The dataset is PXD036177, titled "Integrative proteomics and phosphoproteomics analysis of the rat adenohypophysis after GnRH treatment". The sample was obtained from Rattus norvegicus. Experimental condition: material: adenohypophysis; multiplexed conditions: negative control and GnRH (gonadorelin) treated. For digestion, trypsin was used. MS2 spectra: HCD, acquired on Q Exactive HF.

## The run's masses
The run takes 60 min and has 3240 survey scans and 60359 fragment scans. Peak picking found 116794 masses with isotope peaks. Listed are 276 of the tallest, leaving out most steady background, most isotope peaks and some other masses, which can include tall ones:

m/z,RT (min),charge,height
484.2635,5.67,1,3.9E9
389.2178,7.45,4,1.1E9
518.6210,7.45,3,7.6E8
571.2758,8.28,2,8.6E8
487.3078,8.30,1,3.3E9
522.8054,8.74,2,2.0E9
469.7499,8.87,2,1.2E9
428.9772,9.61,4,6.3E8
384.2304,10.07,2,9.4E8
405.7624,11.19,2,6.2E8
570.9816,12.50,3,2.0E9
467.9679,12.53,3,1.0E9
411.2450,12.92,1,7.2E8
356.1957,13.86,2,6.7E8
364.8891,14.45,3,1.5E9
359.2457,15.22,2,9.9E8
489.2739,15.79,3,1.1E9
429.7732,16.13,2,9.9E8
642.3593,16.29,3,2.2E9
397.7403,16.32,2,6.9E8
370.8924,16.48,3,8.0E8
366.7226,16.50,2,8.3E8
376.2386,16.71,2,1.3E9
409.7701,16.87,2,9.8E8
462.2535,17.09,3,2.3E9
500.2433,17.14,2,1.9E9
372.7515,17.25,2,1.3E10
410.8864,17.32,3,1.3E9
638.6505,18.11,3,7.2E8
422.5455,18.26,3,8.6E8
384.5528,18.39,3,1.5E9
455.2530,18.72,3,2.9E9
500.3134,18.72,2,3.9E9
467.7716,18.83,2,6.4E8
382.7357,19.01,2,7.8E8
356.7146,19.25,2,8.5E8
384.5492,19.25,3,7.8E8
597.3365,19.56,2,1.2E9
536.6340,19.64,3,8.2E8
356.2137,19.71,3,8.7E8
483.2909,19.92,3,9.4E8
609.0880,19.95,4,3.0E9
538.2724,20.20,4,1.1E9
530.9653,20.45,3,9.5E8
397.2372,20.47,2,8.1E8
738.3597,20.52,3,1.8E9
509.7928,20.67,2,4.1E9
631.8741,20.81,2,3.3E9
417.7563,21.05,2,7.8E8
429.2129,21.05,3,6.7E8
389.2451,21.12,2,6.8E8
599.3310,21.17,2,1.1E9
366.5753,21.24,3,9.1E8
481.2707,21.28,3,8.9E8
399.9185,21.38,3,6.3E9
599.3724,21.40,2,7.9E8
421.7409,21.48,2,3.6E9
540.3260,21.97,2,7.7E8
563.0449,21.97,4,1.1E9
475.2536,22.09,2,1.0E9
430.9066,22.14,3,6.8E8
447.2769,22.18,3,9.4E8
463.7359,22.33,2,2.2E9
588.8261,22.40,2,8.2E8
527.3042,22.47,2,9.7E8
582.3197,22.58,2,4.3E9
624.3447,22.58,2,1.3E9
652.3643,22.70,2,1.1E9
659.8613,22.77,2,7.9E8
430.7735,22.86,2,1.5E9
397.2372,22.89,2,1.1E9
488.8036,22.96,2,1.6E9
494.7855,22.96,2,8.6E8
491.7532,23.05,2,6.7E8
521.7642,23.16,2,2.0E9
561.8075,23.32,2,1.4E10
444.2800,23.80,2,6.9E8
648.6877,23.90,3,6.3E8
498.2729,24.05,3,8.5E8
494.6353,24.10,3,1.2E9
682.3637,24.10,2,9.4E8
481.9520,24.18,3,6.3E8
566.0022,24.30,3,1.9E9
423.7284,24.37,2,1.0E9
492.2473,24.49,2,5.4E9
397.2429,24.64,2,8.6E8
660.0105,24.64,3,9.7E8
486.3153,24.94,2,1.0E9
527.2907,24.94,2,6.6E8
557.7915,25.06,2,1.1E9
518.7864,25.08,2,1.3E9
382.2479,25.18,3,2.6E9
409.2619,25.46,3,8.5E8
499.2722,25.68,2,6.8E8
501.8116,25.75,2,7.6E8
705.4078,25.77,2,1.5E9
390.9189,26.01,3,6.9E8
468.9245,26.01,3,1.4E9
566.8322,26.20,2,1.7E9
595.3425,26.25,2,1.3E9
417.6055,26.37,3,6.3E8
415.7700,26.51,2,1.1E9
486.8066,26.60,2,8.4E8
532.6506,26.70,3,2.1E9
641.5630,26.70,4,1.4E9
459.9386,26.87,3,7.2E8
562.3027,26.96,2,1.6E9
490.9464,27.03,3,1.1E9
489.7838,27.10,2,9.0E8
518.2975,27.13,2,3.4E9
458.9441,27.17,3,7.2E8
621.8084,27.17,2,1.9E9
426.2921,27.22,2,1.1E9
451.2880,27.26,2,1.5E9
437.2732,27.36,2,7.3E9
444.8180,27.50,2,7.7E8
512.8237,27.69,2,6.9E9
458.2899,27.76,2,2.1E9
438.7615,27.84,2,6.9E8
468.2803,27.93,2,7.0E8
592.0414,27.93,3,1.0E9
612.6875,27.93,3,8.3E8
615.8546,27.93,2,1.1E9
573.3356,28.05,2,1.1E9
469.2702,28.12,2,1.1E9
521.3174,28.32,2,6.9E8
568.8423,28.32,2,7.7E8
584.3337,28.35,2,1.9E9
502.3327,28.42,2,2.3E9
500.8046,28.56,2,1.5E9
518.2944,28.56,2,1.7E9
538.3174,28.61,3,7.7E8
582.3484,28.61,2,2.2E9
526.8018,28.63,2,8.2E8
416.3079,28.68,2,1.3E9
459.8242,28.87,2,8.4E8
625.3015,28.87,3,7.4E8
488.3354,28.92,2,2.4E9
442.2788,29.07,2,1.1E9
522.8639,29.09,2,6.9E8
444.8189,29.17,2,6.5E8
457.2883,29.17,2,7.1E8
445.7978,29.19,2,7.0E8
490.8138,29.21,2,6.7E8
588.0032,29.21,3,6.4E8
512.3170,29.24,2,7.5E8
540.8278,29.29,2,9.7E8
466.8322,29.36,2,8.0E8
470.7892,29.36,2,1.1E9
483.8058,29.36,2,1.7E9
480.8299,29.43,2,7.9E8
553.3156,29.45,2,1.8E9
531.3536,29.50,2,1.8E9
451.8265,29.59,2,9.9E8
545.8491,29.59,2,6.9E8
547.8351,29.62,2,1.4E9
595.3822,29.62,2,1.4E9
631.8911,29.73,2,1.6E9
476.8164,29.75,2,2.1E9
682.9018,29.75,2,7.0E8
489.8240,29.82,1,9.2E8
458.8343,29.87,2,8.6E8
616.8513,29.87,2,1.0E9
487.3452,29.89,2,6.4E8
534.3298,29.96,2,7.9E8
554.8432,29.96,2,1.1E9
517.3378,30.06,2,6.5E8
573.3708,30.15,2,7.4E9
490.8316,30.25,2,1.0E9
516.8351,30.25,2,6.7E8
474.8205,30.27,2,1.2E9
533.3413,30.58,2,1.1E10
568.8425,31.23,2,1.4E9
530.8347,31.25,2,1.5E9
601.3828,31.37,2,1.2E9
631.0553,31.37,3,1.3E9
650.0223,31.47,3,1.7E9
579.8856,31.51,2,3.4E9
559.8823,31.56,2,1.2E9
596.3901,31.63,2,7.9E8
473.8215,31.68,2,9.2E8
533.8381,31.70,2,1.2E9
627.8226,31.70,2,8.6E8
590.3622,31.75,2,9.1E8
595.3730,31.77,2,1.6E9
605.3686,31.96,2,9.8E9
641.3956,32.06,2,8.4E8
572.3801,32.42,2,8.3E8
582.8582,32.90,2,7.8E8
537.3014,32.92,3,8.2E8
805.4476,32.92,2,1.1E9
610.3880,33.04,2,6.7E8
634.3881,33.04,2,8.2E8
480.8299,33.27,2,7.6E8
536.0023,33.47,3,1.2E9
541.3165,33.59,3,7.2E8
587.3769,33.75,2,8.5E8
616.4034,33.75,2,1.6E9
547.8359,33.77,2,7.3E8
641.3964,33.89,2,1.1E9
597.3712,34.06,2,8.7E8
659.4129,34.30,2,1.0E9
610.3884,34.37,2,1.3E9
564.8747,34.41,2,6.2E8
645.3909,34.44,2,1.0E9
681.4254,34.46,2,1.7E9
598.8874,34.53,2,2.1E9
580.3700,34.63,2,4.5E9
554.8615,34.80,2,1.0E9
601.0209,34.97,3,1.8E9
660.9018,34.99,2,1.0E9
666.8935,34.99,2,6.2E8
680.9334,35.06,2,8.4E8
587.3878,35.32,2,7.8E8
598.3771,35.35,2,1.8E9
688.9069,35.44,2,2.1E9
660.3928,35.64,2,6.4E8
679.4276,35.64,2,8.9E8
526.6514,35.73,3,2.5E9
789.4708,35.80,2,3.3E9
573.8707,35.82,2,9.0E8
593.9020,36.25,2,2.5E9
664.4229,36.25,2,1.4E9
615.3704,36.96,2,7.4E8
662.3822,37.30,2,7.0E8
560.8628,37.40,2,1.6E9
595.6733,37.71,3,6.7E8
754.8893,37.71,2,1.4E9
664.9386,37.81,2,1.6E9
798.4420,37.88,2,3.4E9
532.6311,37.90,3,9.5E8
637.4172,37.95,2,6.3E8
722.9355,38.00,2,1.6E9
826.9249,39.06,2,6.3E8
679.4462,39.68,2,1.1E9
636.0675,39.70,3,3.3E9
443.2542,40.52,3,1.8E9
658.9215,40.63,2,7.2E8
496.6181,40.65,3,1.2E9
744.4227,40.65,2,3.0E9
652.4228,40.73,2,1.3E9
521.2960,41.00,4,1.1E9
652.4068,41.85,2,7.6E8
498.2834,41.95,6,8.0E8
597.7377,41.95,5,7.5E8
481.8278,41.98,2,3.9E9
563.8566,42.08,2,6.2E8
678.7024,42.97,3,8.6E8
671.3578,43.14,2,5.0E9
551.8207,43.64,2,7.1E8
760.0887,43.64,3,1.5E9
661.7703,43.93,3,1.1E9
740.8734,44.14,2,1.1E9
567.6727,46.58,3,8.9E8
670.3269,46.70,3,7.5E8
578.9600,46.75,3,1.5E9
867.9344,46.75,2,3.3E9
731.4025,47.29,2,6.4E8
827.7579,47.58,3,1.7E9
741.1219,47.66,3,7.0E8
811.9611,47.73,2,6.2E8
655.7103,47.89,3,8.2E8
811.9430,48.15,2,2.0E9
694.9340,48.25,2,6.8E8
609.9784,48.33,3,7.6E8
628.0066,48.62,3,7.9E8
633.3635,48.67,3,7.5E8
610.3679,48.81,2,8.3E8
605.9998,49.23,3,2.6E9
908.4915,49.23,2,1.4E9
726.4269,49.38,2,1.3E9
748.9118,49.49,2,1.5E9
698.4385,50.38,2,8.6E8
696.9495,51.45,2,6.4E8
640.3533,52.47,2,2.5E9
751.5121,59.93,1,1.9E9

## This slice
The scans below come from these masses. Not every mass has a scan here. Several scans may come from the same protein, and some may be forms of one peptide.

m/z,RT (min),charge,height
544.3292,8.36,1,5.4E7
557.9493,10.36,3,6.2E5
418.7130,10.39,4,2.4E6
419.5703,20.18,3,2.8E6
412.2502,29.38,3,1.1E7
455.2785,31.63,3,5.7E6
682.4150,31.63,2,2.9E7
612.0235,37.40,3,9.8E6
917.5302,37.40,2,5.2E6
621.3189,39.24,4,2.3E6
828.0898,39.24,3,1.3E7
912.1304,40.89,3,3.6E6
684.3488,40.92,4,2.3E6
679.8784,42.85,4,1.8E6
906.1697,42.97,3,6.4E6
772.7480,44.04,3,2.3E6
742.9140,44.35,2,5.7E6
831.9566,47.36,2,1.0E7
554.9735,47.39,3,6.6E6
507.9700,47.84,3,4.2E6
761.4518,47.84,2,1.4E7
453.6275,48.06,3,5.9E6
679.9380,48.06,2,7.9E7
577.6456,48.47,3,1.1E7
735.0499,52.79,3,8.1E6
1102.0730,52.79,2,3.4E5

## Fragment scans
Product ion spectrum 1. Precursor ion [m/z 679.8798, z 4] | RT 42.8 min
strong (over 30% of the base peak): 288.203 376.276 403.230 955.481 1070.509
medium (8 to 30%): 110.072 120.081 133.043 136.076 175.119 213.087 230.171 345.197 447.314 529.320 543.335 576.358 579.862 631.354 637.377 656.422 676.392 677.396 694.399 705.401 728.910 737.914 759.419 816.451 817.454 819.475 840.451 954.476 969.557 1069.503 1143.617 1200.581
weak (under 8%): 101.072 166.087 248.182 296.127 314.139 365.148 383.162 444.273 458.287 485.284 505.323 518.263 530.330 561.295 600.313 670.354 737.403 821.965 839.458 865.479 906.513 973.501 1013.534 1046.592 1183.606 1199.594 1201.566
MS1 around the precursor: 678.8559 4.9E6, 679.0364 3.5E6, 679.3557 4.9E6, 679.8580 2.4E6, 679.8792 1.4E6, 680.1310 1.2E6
Candidates:
  (+229.16)-LK(+229.16)ETIDN(+0.98)NSVSSPLQSLQQR (fair)
  (+229.16)-LK(+229.16)ETIDNN(+0.98)SVSSPLQSLQQR (speculative)
Labelled peaks for the first candidate: 101.072 is Q immonium; 175.119 is y1; 230.171 is whole tag; 485.284 is y8^2; 579.862 is b6^2; 631.354 is y5; 637.377 is b7^2; 694.399 is b8^2; 728.910 is b9-H2O^2; 737.914 is b9^2; 759.419 is y6; 821.965 is b11-H2O^2; 865.479 is b12-H2O^2; 969.557 is y8; 1143.617 is y10

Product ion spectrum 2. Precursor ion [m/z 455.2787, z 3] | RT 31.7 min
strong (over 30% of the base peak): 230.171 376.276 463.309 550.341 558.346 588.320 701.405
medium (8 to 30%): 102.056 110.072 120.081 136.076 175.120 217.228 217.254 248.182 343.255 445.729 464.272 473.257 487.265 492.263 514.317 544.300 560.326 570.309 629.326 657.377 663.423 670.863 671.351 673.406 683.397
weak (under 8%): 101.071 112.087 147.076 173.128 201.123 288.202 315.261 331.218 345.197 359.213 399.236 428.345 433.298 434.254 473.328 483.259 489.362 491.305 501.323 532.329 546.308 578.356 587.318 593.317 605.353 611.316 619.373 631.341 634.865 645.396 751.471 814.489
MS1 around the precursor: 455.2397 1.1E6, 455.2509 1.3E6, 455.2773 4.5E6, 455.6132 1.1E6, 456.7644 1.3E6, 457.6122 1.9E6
Candidates:
  (+229.16)-EAGTLLSSK(+229.16) (firm)
Labelled peaks: 102.056 is E immonium; 173.128 is LS-CO internal; 201.123 is LS internal; 230.171 is whole tag; 331.218 is a1; 359.213 is b1; 376.276 is y1; 463.309 is y2; 532.329 is y3-H2O; 550.341 is y3; 560.326 is a4; 570.309 is b4-H2O; 588.320 is b4; 663.423 is y4; 673.406 is a5; 683.397 is b5-H2O; 701.405 is b5; 814.489 is b6

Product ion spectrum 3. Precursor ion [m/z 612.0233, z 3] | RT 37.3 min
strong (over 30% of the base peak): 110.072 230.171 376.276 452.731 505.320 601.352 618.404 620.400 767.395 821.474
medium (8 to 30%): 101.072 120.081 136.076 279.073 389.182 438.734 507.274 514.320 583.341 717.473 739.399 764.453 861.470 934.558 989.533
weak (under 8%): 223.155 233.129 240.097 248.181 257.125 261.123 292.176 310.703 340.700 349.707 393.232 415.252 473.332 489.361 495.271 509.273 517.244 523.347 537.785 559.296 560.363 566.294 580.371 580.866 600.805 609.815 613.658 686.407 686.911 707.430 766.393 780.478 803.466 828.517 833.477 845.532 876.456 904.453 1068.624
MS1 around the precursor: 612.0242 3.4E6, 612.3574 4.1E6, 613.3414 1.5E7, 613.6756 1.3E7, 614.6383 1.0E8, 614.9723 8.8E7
Candidates:
  (+229.16)-NAVSPYQQVIEK(+229.16) (firm)
Labelled peaks: 101.072 is Q immonium; 136.076 is Y immonium; 230.171 is whole tag; 376.276 is y1; 389.182 is PYQ internal; 415.252 is b2; 505.320 is y2; 514.320 is b3; 517.244 is PYQQ internal; 583.341 is b4-H2O; 601.352 is b4; 618.404 is y3; 717.473 is y4; 833.477 is a6; 845.532 is y5; 861.470 is b6; 989.533 is b7

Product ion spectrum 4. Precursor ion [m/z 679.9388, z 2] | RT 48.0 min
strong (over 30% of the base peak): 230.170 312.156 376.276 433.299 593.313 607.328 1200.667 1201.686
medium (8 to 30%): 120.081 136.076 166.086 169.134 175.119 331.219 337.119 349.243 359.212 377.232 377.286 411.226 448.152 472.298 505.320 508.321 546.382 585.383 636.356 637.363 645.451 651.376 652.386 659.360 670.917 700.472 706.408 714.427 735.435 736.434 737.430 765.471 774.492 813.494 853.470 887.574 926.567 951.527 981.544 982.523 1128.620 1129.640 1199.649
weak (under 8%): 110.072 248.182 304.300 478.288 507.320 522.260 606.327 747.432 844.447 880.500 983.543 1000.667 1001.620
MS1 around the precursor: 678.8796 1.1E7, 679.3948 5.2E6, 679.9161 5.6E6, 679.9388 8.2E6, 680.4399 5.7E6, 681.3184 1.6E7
Candidates:
  (+229.16)-ELLEVIGK(+229.16) (firm)
Labelled peaks: 230.170 is whole tag; 331.219 is a1; 359.212 is b1; 376.276 is y1; 433.299 is y2; 472.298 is b2; 546.382 is y3; 585.383 is b3; 645.451 is y4; 714.427 is b4; 774.492 is y5; 813.494 is b5; 887.574 is y6; 926.567 is b6; 1000.667 is y7
Likely also present: (+229.16)-FTDLFEK(+229.16) (2+), giving 478.288 is b2; 505.320 is y2; 593.313 is b3; 652.386 is y3; 765.471 is y4; 853.470 is b5; 880.500 is y5; 981.544 is y6

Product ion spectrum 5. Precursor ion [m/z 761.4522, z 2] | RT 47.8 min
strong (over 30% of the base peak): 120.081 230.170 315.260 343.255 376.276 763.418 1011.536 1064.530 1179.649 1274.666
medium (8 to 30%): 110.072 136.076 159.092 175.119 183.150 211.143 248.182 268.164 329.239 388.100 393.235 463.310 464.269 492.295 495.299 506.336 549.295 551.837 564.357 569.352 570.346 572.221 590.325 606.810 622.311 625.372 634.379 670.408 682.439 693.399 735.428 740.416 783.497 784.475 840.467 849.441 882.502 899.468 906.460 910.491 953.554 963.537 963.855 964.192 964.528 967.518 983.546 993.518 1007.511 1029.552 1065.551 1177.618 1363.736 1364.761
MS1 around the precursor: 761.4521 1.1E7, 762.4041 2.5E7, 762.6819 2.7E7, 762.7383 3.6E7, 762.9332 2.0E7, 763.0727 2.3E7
Candidates:
  (+229.16)-LPELFETSK(+229.16) (firm)
Labelled peaks: 120.081 is F immonium; 230.170 is whole tag; 315.260 is a1; 343.255 is b1; 376.276 is y1; 463.310 is y2; 564.357 is y3; 569.352 is b3; 590.325 is y8^2; 682.439 is b4; 693.399 is y4; 840.467 is y5; 953.554 is y6; 1179.649 is y8
Likely also present: (+229.16)-YLQEFTPLGTGGGLYHFR (3+), giving 175.119 is y1; 622.311 is y4; 634.379 is b3; 763.418 is b4; 849.441 is y7; 906.460 is y8; 910.491 is b5; 1007.511 is y9; 1011.536 is b6; 1064.530 is y10; 1177.618 is y11; 1274.666 is y12

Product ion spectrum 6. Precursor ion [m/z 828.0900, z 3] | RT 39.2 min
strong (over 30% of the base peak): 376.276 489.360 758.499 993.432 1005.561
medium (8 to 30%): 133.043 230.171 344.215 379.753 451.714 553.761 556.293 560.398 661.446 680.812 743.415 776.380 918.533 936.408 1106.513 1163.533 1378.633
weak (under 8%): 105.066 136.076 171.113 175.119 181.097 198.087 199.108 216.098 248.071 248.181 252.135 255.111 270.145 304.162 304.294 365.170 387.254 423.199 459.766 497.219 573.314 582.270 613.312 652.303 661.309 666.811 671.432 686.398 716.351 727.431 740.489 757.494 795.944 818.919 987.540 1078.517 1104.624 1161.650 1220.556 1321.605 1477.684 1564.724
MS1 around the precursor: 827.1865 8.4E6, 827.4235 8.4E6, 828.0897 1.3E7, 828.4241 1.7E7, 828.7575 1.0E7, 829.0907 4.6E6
Candidates:
  (+229.16)-NPDGYC(+57.02)GLGGTGVSC(+57.02)PTAIK(+229.16) (firm)
Labelled peaks: 133.043 is C(cam) immonium; 136.076 is Y immonium; 171.113 is GL internal; 181.097 is PT-H2O internal; 198.087 is GGT-H2O internal; 199.108 is PT internal; 216.098 is GGT internal; 230.171 is whole tag; 248.071 is SC(+57.02) internal; 252.135 is PTA-H2O internal; 270.145 is PTA internal; 344.215 is b1; 376.276 is y1; 379.753 is y5^2; 459.766 is y6^2; 489.360 is y2; 556.293 is b3; 560.398 is y3; 613.312 is b4; 661.446 is y4; 740.489 is y5-H2O; 758.499 is y5; 776.380 is b5; 918.533 is y6; 936.408 is b6; 987.540 is y7-H2O; 993.432 is b7; 1005.561 is y7; 1078.517 is a8; 1104.624 is y8; 1106.513 is b8; 1161.650 is y9; 1163.533 is b9; 1220.556 is b10; 1321.605 is b11; 1378.633 is b12; 1477.684 is b13; 1564.724 is b14

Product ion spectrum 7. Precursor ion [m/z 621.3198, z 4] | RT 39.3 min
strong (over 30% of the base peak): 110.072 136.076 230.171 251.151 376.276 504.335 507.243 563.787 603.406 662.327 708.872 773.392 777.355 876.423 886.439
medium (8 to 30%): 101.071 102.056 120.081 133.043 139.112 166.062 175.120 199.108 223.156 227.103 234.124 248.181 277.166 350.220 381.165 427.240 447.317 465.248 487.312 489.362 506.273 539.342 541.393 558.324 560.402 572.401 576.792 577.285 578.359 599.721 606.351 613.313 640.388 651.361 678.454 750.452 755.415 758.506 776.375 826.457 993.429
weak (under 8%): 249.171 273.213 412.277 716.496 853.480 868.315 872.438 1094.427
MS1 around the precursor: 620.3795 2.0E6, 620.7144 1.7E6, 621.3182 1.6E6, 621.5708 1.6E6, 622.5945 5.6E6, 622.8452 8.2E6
Same neutral mass as scan 6, at another charge and at about the same time. Recurring here: scan 6's b4, b5, b7, y1, y2, y3 and y5.
Candidates:
  (+229.16)-NPDGYC(+57.02)GLGGTGVSC(+57.02)PTAIK(+229.16) (good)
Labelled peaks: 133.043 is C(cam) immonium; 136.076 is Y immonium; 230.171 is whole tag; 376.276 is y1; 489.362 is y2; 560.402 is y3; 613.313 is b4; 651.361 is y11-H2O^2; 758.506 is y5; 776.375 is b5; 993.429 is b7

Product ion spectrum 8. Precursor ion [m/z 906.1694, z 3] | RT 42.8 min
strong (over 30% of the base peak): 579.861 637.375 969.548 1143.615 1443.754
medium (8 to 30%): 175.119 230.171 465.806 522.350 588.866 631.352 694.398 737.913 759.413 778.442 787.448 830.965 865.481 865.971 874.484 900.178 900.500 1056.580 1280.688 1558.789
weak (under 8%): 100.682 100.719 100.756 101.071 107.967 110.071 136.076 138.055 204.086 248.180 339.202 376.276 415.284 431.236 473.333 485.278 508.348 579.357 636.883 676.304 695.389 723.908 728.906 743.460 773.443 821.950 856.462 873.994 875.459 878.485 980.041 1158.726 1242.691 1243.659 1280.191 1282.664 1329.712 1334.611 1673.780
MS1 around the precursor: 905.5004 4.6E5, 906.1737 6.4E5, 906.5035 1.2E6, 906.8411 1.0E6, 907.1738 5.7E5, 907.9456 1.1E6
Candidates:
  (+229.16)-LK(+229.16)ETIDN(+0.98)NSVSSPLQSLQQR (good)
Labelled peaks: 101.071 is Q immonium; 175.119 is y1; 230.171 is whole tag; 339.202 is PLQ internal; 415.284 is b3^2; 431.236 is y3; 465.806 is b4^2; 485.278 is y8^2; 522.350 is b5^2; 579.861 is b6^2; 631.352 is y5; 637.375 is b7^2; 694.398 is b8^2; 728.906 is b9-H2O^2; 737.913 is b9^2; 759.413 is y6; 778.442 is b10-H2O^2; 787.448 is b10^2; 821.950 is b11-H2O^2; 830.965 is b11^2; 865.481 is b12-H2O^2; 865.971 is b12-NH3^2; 874.484 is b12^2; 900.178 is precursor-H2O^3; 900.500 is precursor-NH3^3; 969.548 is y8; 1056.580 is y9; 1143.615 is y10; 1158.726 is b6; 1242.691 is y11; 1329.712 is y12; 1443.754 is y13; 1558.789 is y14

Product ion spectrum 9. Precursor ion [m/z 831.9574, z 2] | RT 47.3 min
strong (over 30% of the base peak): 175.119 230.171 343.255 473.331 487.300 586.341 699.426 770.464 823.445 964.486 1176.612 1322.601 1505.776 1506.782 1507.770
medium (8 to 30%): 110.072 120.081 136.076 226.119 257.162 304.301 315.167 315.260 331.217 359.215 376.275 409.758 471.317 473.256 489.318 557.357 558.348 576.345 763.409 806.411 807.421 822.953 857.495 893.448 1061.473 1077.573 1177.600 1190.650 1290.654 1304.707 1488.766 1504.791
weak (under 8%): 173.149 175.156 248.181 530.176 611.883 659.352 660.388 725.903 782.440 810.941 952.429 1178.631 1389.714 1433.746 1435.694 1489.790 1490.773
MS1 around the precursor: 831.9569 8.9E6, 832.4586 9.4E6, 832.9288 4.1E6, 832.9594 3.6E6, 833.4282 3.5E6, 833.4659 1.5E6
Candidates:
  (+229.16)-ENLLASFGDNVVR (firm)
Labelled peaks: 120.081 is F immonium; 175.119 is y1; 230.171 is whole tag; 257.162 is y2-NH3; 331.217 is a1; 359.215 is b1; 473.256 is b2; 487.300 is y4; 558.348 is a3; 586.341 is b3; 659.352 is y6; 699.426 is b4; 770.464 is b5; 806.411 is y7; 807.421 is y7 iso1; 822.953 is precursor-H2O^2; 823.445 is precursor-NH3^2; 857.495 is b6; 893.448 is y8; 964.486 is y9; 1077.573 is y10; 1176.612 is b9; 1190.650 is y11; 1290.654 is b10; 1304.707 is y12; 1389.714 is b11

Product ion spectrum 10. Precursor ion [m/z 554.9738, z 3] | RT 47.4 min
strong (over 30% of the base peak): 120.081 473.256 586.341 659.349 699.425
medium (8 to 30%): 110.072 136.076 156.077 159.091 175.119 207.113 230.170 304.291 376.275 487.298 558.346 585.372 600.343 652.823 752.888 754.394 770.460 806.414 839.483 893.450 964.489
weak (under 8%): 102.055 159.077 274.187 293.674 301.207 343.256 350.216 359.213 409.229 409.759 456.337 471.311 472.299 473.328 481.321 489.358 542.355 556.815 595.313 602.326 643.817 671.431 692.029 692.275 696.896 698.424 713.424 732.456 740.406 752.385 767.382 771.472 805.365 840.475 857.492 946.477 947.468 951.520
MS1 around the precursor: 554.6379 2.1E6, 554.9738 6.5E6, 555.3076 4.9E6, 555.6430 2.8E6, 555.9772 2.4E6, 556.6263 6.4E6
Same neutral mass as scan 9, at another charge and at about the same time. Recurring here: scan 9's b5, b6, y1, y4, y6, y7, y8 and y9.
Candidates:
  (+229.16)-ENLLASFGDNVVR (firm)
Labelled peaks: 102.055 is E immonium; 120.081 is F immonium; 159.077 is AS internal; 175.119 is y1; 230.170 is whole tag; 274.187 is y2; 359.213 is b1; 473.256 is b2; 487.298 is y4; 558.346 is a3; 586.341 is b3; 602.326 is y5; 659.349 is y6; 671.431 is a4; 699.425 is b4; 770.460 is b5; 806.414 is y7; 839.483 is b6-H2O; 840.475 is b6-NH3; 857.492 is b6; 893.450 is y8; 946.477 is y9-H2O; 947.468 is y9-NH3; 964.489 is y9
Likely also present: (+229.16)-LPC(+57.02)IFIC(+57.02)ENNR (3+), giving 600.343 is b3; 692.275 is y5; 713.424 is b4; 805.365 is y6

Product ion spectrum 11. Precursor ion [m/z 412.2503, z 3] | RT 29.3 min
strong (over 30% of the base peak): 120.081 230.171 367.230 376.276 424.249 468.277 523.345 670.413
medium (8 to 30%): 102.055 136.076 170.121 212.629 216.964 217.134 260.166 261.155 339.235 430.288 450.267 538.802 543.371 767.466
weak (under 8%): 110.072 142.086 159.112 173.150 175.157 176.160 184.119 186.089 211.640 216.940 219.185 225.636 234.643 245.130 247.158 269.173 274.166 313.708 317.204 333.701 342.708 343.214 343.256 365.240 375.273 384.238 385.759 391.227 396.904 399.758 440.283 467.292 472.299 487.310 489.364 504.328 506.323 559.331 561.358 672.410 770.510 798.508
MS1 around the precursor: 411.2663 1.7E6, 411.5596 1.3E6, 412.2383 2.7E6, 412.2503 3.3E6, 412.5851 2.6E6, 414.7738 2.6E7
Candidates: no confident match

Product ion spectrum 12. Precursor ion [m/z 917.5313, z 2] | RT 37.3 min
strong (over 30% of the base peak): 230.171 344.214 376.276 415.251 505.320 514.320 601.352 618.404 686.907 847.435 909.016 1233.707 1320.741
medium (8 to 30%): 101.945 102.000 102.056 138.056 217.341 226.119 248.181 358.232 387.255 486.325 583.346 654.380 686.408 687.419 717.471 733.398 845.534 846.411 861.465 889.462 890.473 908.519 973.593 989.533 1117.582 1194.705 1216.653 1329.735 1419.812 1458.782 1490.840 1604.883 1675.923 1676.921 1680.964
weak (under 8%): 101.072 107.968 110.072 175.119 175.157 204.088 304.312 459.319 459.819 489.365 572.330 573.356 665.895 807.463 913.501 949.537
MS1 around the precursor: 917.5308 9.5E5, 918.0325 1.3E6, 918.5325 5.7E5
Same neutral mass as scan 3, in a different charge state and at about the same time. Shared peaks include scan 3's b4, b6, b7, y1, y2, y3, y4 and y5.
Candidates:
  (+229.16)-NAVSPYQQVIEK(+229.16) (firm)
Labelled peaks: 101.072 is Q immonium; 102.056 is E immonium; 230.171 is whole tag; 344.214 is b1; 376.276 is y1; 387.255 is a2; 415.251 is b2; 486.325 is a3; 505.320 is y2; 514.320 is b3; 573.356 is a4; 583.346 is b4-H2O; 601.352 is b4; 618.404 is y3; 717.471 is y4; 845.534 is y5; 861.465 is b6; 908.519 is precursor-H2O^2; 909.016 is precursor-NH3^2; 973.593 is y6; 989.533 is b7; 1117.582 is b8; 1216.653 is b9; 1233.707 is y8; 1320.741 is y9; 1329.735 is b10; 1419.812 is y10; 1458.782 is b11; 1490.840 is y11

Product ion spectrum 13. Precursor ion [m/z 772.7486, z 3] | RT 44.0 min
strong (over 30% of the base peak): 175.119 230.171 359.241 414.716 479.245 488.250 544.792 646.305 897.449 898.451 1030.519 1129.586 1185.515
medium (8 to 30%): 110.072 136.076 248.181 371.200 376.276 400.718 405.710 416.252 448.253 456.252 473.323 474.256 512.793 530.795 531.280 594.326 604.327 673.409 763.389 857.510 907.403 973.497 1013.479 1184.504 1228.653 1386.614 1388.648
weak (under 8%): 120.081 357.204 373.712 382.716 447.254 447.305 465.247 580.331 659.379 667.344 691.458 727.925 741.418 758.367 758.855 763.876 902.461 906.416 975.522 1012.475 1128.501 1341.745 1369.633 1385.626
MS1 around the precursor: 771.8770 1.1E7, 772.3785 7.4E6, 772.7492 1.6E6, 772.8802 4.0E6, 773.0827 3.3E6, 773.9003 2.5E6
Candidates:
  (+229.16)-AVGM(+15.99)HSFLVVGAEPLDSSVR (firm)
Labelled peaks: 110.072 is H immonium; 120.081 is F immonium; 175.119 is y1; 230.171 is whole tag; 371.200 is b5^2; 405.710 is b6-H2O^2; 414.716 is b6^2; 448.253 is y4; 479.245 is b7-H2O^2; 488.250 is b7^2; 544.792 is b8^2; 594.326 is b9^2; 902.461 is y8; 973.497 is y9; 1030.519 is y10; 1129.586 is y11; 1228.653 is y12; 1341.745 is y13
Likely also present: (+229.16)-WDDPYYDIAR (2+), giving 359.241 is y3; 531.280 is b2; 646.305 is b3; 897.449 is y7; 906.416 is b5; 1012.475 is y8; 1184.504 is b7

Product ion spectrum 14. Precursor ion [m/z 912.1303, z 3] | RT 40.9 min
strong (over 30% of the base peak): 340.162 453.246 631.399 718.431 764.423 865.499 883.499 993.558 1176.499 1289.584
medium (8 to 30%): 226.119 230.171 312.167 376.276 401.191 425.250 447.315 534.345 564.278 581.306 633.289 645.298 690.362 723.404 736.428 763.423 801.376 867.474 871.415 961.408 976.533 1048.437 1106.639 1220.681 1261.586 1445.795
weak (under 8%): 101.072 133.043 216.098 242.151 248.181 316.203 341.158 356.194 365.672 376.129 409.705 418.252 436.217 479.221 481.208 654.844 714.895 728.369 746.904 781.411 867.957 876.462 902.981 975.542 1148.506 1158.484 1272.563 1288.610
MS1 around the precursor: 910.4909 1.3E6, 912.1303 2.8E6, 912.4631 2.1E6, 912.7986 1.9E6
Candidates:
  (+229.16)-ENC(+57.02)PAC(+57.02)SQLPQNIQFSPSAK(+229.16) (firm)
Labelled peaks: 101.072 is Q immonium; 133.043 is C(cam) immonium; 216.098 is SQ internal; 226.119 is PQ internal; 230.171 is whole tag; 242.151 is QL internal; 316.203 is y4^2; 340.162 is PQN internal; 356.194 is QNI internal; 376.129 is C(+57.02)SQ internal; 376.276 is y1; 447.315 is y2; 453.246 is LPQN internal; 534.345 is y3; 581.306 is PQNIQ internal; 631.399 is y4; 633.289 is b3; 714.895 is y11-NH3^2; 718.431 is y5; 723.404 is y11^2; 728.369 is PQNIQF internal; 801.376 is b5; 865.499 is y6; 961.408 is b6; 975.542 is y7-H2O; 976.533 is y7-NH3; 993.558 is y7; 1048.437 is b7; 1106.639 is y8; 1148.506 is a8; 1158.484 is b8-H2O; 1176.499 is b8; 1220.681 is y9; 1261.586 is a9; 1272.563 is b9-NH3; 1289.584 is b9; 1445.795 is y11

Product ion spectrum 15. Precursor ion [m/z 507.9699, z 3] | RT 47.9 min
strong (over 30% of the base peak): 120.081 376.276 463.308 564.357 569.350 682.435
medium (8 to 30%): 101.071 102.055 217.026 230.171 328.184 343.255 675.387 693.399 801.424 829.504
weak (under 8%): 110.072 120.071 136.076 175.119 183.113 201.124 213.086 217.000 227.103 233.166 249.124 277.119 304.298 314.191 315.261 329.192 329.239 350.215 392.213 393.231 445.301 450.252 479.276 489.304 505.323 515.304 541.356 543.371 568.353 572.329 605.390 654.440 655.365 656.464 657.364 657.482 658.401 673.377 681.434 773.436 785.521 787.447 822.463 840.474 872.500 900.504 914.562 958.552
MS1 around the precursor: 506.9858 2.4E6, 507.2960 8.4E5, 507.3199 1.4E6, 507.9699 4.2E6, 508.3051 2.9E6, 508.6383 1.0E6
The same neutral mass as scan 5, in a different charge state and at about the same time. Recurring here: that scan's b1, b3, b4, y1, y2, y3, y4 and y5.
Candidates:
  (+229.16)-LPELFETSK(+229.16) (firm)
Labelled peaks: 102.055 is E immonium; 120.081 is F immonium; 227.103 is PE internal; 230.171 is whole tag; 249.124 is FE-CO internal; 277.119 is FE internal; 315.261 is a1; 343.255 is b1; 376.276 is y1; 445.301 is y2-H2O; 463.308 is y2; 541.356 is a3; 564.357 is y3; 569.350 is b3; 654.440 is a4; 675.387 is y4-H2O; 682.435 is b4; 693.399 is y4; 822.463 is y5-H2O; 829.504 is b5; 840.474 is y5; 958.552 is b6

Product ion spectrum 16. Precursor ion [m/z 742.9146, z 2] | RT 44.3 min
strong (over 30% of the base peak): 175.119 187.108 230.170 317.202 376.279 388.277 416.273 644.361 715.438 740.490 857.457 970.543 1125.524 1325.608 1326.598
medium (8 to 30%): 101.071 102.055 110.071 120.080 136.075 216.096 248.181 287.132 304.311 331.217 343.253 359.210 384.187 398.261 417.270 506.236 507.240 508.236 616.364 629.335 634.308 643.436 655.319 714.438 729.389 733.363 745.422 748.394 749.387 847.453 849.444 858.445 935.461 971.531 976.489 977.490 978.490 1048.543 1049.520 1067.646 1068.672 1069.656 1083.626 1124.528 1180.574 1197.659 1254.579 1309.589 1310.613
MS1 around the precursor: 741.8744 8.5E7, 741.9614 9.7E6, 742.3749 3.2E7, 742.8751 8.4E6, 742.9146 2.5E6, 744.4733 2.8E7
Candidates:
  (+229.16)-LQEEQLLNTPA (firm)
Labelled peaks: 101.071 is Q immonium; 102.055 is E immonium; 187.108 is y2; 230.170 is whole tag; 343.253 is b1; 384.187 is y4-H2O; 729.389 is b4; 857.457 is b5; 970.543 is b6; 1083.626 is b7; 1125.524 is y10-NH3; 1197.659 is b8

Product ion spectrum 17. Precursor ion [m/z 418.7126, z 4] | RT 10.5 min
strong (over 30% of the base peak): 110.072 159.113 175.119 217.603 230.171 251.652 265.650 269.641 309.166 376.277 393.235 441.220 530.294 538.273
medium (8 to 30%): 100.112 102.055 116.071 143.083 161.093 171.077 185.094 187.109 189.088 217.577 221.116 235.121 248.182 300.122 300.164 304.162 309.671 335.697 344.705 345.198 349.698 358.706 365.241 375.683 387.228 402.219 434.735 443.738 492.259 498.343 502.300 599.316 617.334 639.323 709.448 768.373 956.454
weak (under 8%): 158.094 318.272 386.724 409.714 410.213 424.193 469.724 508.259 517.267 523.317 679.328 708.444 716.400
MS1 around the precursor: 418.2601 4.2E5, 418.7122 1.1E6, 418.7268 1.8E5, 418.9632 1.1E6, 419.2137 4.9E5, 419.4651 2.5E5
Candidates:
  (+229.16)-YHSVSTETPHER (firm)
Labelled peaks: 102.055 is E immonium; 110.072 is H immonium; 158.094 is y1-NH3; 159.113 is SV-CO internal; 161.093 is ST-CO internal; 171.077 is ST-H2O internal; 175.119 is y1; 187.109 is SV internal; 189.088 is ST internal; 221.116 is y3^2; 230.171 is whole tag; 235.121 is PH internal; 265.650 is b2^2; 269.641 is y4^2; 300.164 is b3-H2O^2; 304.162 is y2; 309.166 is b3^2; 349.698 is b4-H2O^2; 358.706 is b4^2; 365.241 is a1; 375.683 is y6-H2O^2; 393.235 is b1; 402.219 is b5^2; 424.193 is y3-NH3; 441.220 is y3; 443.738 is b6-H2O^2; 469.724 is y8-H2O^2; 502.300 is a2; 508.259 is b7-H2O^2; 517.267 is b7^2; 530.294 is b2; 538.273 is y4; 599.316 is b3-H2O; 617.334 is b3; 639.323 is y5; 716.400 is b4; 768.373 is y6; 956.454 is y8

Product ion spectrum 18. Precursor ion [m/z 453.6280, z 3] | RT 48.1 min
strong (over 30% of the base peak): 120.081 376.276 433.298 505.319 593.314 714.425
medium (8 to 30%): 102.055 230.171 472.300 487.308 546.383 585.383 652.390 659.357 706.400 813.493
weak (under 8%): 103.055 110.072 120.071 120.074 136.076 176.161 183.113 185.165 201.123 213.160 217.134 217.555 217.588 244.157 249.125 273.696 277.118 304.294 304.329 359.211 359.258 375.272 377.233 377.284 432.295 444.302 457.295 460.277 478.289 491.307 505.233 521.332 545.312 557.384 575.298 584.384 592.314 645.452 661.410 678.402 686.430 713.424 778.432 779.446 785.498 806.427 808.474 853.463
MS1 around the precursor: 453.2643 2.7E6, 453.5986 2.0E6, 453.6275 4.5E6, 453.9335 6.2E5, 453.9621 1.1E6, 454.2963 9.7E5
The same neutral mass as scan 4, at another charge and at about the same time. Recurring here: that scan's b2, b3, b4, b5, y1, y2, y3 and y4.
Candidates:
  (+229.16)-ELLEVIGK(+229.16) (firm)
Labelled peaks: 102.055 is E immonium; 185.165 is VI-CO internal; 213.160 is VI internal; 230.171 is whole tag; 273.696 is y3^2; 359.211 is b1; 376.276 is y1; 433.298 is y2; 444.302 is a2; 472.300 is b2; 546.383 is y3; 557.384 is a3; 585.383 is b3; 645.452 is y4; 686.430 is a4; 714.425 is b4; 785.498 is a5; 813.493 is b5

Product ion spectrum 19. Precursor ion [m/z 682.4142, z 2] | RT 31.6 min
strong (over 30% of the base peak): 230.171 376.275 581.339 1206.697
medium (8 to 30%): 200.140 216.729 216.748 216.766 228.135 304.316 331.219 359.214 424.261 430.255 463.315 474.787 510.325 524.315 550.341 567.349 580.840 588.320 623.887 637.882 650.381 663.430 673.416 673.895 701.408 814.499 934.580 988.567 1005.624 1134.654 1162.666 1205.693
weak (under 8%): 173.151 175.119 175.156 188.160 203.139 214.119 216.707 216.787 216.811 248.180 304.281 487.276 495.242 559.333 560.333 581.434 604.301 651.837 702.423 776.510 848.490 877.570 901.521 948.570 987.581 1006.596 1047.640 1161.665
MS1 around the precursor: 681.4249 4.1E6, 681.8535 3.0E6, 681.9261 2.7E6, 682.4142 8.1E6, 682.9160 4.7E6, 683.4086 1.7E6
The same neutral mass as scan 2, in a different charge state and at about the same time. Recurring here: scan 2's b1, b4, b5, b6, y1, y2, y3 and y4.
Candidates:
  (+229.16)-EAGTLLSSK(+229.16) (firm)
Labelled peaks: 230.171 is whole tag; 331.219 is a1; 359.214 is b1; 376.275 is y1; 430.255 is b2; 463.315 is y2; 487.276 is b3; 550.341 is y3; 560.333 is a4; 588.320 is b4; 663.430 is y4; 673.416 is precursor-H2O^2; 673.895 is precursor-NH3^2; 701.408 is b5; 776.510 is y5; 814.499 is b6; 877.570 is y6; 901.521 is b7; 934.580 is y7; 988.567 is b8; 1005.624 is y8

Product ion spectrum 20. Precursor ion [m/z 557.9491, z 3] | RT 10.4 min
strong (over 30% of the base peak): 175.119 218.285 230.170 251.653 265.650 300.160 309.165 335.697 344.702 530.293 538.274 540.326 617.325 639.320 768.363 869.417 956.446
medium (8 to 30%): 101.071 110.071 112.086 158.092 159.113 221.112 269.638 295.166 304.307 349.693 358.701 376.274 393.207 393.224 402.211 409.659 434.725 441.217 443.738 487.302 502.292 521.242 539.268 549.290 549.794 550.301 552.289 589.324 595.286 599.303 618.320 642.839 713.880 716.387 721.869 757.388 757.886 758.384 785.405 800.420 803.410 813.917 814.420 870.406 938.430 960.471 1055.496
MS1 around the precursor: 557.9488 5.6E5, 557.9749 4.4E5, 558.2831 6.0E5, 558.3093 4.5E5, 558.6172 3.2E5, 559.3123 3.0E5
The same neutral mass as scan 17, at another charge and at about the same time. Shared peaks include that scan's y1, y3, y3^2, y4, y4^2, y5, y6 and y8.
Candidates:
  (+229.16)-YHSVSTETPHER (firm)
Labelled peaks: 110.071 is H immonium; 112.086 is R-NH3 immonium; 158.092 is y1-NH3; 175.119 is y1; 221.112 is y3^2; 230.170 is whole tag; 265.650 is b2^2; 269.638 is y4^2; 300.160 is b3-H2O^2; 309.165 is b3^2; 349.693 is b4-H2O^2; 358.701 is b4^2; 393.207 is b5-H2O^2; 402.211 is b5^2; 441.217 is y3; 443.738 is b6-H2O^2; 502.292 is a2; 521.242 is y4-NH3; 530.293 is b2; 538.274 is y4; 589.324 is a3; 599.303 is b3-H2O; 617.325 is b3; 639.320 is y5; 716.387 is b4; 768.363 is y6; 785.405 is b5-H2O; 803.410 is b5; 869.417 is y7; 938.430 is y8-H2O; 956.446 is y8; 1055.496 is y9

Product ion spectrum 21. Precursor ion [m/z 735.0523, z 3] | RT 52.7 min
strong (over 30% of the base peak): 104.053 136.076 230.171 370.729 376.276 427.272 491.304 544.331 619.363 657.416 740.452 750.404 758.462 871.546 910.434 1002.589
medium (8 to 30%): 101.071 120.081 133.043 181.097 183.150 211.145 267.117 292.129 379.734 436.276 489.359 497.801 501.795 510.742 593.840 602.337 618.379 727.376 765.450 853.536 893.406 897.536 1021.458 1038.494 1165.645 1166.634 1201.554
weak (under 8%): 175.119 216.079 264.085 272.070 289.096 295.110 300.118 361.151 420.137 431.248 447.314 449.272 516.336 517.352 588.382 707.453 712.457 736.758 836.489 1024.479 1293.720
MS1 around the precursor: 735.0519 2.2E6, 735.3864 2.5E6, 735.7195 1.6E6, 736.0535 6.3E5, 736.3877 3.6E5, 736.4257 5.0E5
Candidates:
  (+229.16)-SNILTLMYQC(+57.02)MQDK(+229.16) (firm)
Labelled peaks: 101.071 is Q immonium; 104.053 is M immonium; 133.043 is C(cam) immonium; 136.076 is Y immonium; 230.171 is whole tag; 267.117 is MY-CO internal; 289.096 is QC(+57.02) internal; 292.129 is YQ internal; 295.110 is MY internal; 376.276 is y1; 420.137 is QC(+57.02)M internal; 431.248 is b2; 491.304 is y2; 510.742 is y6-H2O^2; 516.336 is a3; 544.331 is b3; 602.337 is y3-NH3; 619.363 is y3; 657.416 is b4; 740.452 is b5-H2O; 750.404 is y4; 758.462 is b5; 853.536 is b6-H2O; 871.546 is b6; 893.406 is y5-NH3; 910.434 is y5; 1002.589 is b7; 1021.458 is y6-NH3; 1038.494 is y6; 1165.645 is b8; 1201.554 is y7; 1293.720 is b9

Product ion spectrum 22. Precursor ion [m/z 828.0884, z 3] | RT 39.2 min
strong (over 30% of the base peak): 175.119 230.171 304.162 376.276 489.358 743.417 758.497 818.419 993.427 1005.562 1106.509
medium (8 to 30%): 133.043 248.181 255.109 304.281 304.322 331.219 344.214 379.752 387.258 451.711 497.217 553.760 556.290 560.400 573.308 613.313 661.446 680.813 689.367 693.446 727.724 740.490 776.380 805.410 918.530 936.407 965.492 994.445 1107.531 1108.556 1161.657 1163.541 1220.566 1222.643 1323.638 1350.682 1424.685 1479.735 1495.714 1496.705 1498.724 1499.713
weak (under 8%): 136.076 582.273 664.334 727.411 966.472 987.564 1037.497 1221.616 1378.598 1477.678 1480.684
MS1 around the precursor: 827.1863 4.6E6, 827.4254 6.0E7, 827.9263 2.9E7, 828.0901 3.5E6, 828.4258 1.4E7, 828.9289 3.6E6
Same precursor as scan 6 and at about the same time. Shared peaks include that scan's y2, y3, y4, y5, y5^2, y6, y7 and y9.
Candidates:
  (+229.16)-NPDGYC(+57.02)GLGGTGVSC(+57.02)PTAIK(+229.16) (firm)
Labelled peaks: 133.043 is C(cam) immonium; 136.076 is Y immonium; 230.171 is whole tag; 344.214 is b1; 376.276 is y1; 379.752 is y5^2; 489.358 is y2; 556.290 is b3; 560.400 is y3; 613.313 is b4; 661.446 is y4; 740.490 is y5-H2O; 758.497 is y5; 776.380 is b5; 918.530 is y6; 936.407 is b6; 987.564 is y7-H2O; 993.427 is b7; 1005.562 is y7; 1106.509 is b8; 1161.657 is y9; 1163.541 is b9; 1220.566 is b10; 1477.678 is b13

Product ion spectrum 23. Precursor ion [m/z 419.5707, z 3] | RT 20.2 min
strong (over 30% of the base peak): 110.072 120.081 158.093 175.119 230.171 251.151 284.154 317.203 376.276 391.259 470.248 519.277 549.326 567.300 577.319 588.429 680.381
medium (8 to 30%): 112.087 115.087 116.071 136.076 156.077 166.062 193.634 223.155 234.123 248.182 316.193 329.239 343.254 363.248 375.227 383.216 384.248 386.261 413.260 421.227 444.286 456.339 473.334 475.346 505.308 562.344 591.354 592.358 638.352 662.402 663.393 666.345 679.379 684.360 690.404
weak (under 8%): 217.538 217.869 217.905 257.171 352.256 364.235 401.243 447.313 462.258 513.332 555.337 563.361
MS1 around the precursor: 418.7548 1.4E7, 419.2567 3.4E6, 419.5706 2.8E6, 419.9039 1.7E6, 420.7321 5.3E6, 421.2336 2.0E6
Candidates:
  (+229.16)-SPYLPSAHR (firm)
Labelled peaks: 110.072 is H immonium; 112.087 is R-NH3 immonium; 136.076 is Y immonium; 158.093 is y1-NH3; 175.119 is y1; 230.171 is whole tag; 284.154 is y5^2; 317.203 is b1; 383.216 is y3; 386.261 is a2; 470.248 is y4; 549.326 is a3; 567.300 is y5; 577.319 is b3; 680.381 is y6; 690.404 is b4

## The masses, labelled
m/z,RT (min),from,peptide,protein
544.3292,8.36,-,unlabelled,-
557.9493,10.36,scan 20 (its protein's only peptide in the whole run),(+229.16)-YHSVSTETPHER,Tbc1d1 (rests on one peptide)
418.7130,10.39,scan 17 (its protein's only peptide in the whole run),(+229.16)-YHSVSTETPHER,Tbc1d1 (rests on one peptide)
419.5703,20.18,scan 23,(+229.16)-SPYLPSAHR,Tubg1
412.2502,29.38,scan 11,unlabelled,-
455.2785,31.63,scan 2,(+229.16)-EAGTLLSSK(+229.16),Ankmy2
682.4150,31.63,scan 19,(+229.16)-EAGTLLSSK(+229.16),Ankmy2
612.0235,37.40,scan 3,(+229.16)-NAVSPYQQVIEK(+229.16),Eif3e
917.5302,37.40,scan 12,(+229.16)-NAVSPYQQVIEK(+229.16),Eif3e
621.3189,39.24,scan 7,(+229.16)-NPDGYC(+57.02)GLGGTGVSC(+57.02)PTAIK(+229.16),Msra
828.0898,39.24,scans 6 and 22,(+229.16)-NPDGYC(+57.02)GLGGTGVSC(+57.02)PTAIK(+229.16),Msra
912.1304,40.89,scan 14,(+229.16)-ENC(+57.02)PAC(+57.02)SQLPQNIQFSPSAK(+229.16),Uba3
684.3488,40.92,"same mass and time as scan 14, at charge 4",(+229.16)-ENC(+57.02)PAC(+57.02)SQLPQNIQFSPSAK(+229.16),Uba3
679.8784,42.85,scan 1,(+229.16)-LK(+229.16)ETIDN(+0.98)NSVSSPLQSLQQR (site uncertain),Eif3e
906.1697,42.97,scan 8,(+229.16)-LK(+229.16)ETIDN(+0.98)NSVSSPLQSLQQR,Eif3e
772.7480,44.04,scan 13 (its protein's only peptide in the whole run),(+229.16)-AVGM(+15.99)HSFLVVGAEPLDSSVR,Hdhd3 (rests on one peptide)
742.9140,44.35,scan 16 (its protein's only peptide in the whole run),(+229.16)-LQEEQLLNTPA,Pm20d2 (rests on one peptide)
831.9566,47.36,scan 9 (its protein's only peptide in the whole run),(+229.16)-ENLLASFGDNVVR,Jmjd8 (rests on one peptide)
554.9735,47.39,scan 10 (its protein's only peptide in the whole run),(+229.16)-ENLLASFGDNVVR,Jmjd8 (rests on one peptide)
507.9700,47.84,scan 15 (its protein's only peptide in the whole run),(+229.16)-LPELFETSK(+229.16),Igbp1 (rests on one peptide)
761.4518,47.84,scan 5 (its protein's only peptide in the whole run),(+229.16)-LPELFETSK(+229.16),Igbp1 (rests on one peptide)
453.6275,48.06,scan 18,(+229.16)-ELLEVIGK(+229.16),Ankmy2
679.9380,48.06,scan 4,(+229.16)-ELLEVIGK(+229.16),Ankmy2
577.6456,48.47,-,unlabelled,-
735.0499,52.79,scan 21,(+229.16)-SNILTLMYQC(+57.02)MQDK(+229.16),Tnpo1
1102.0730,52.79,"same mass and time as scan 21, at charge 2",(+229.16)-SNILTLMYQC(+57.02)MQDK(+229.16),Tnpo1

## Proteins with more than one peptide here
- Scans 1, 3, 8 and 12: 2 peptides of Eukaryotic translation initiation factor 3 subunit E (Eif3e, Q641X8). These scans cover residues 192-211 and 396-407 of its 445 residues.
- Scans 2, 4, 18 and 19: 2 peptides of Ankyrin repeat and MYND domain-containing protein 2 (Ankmy2, A0A0G2K8N6). These scans cover residues 15-22 and 27-35 of its 436 residues.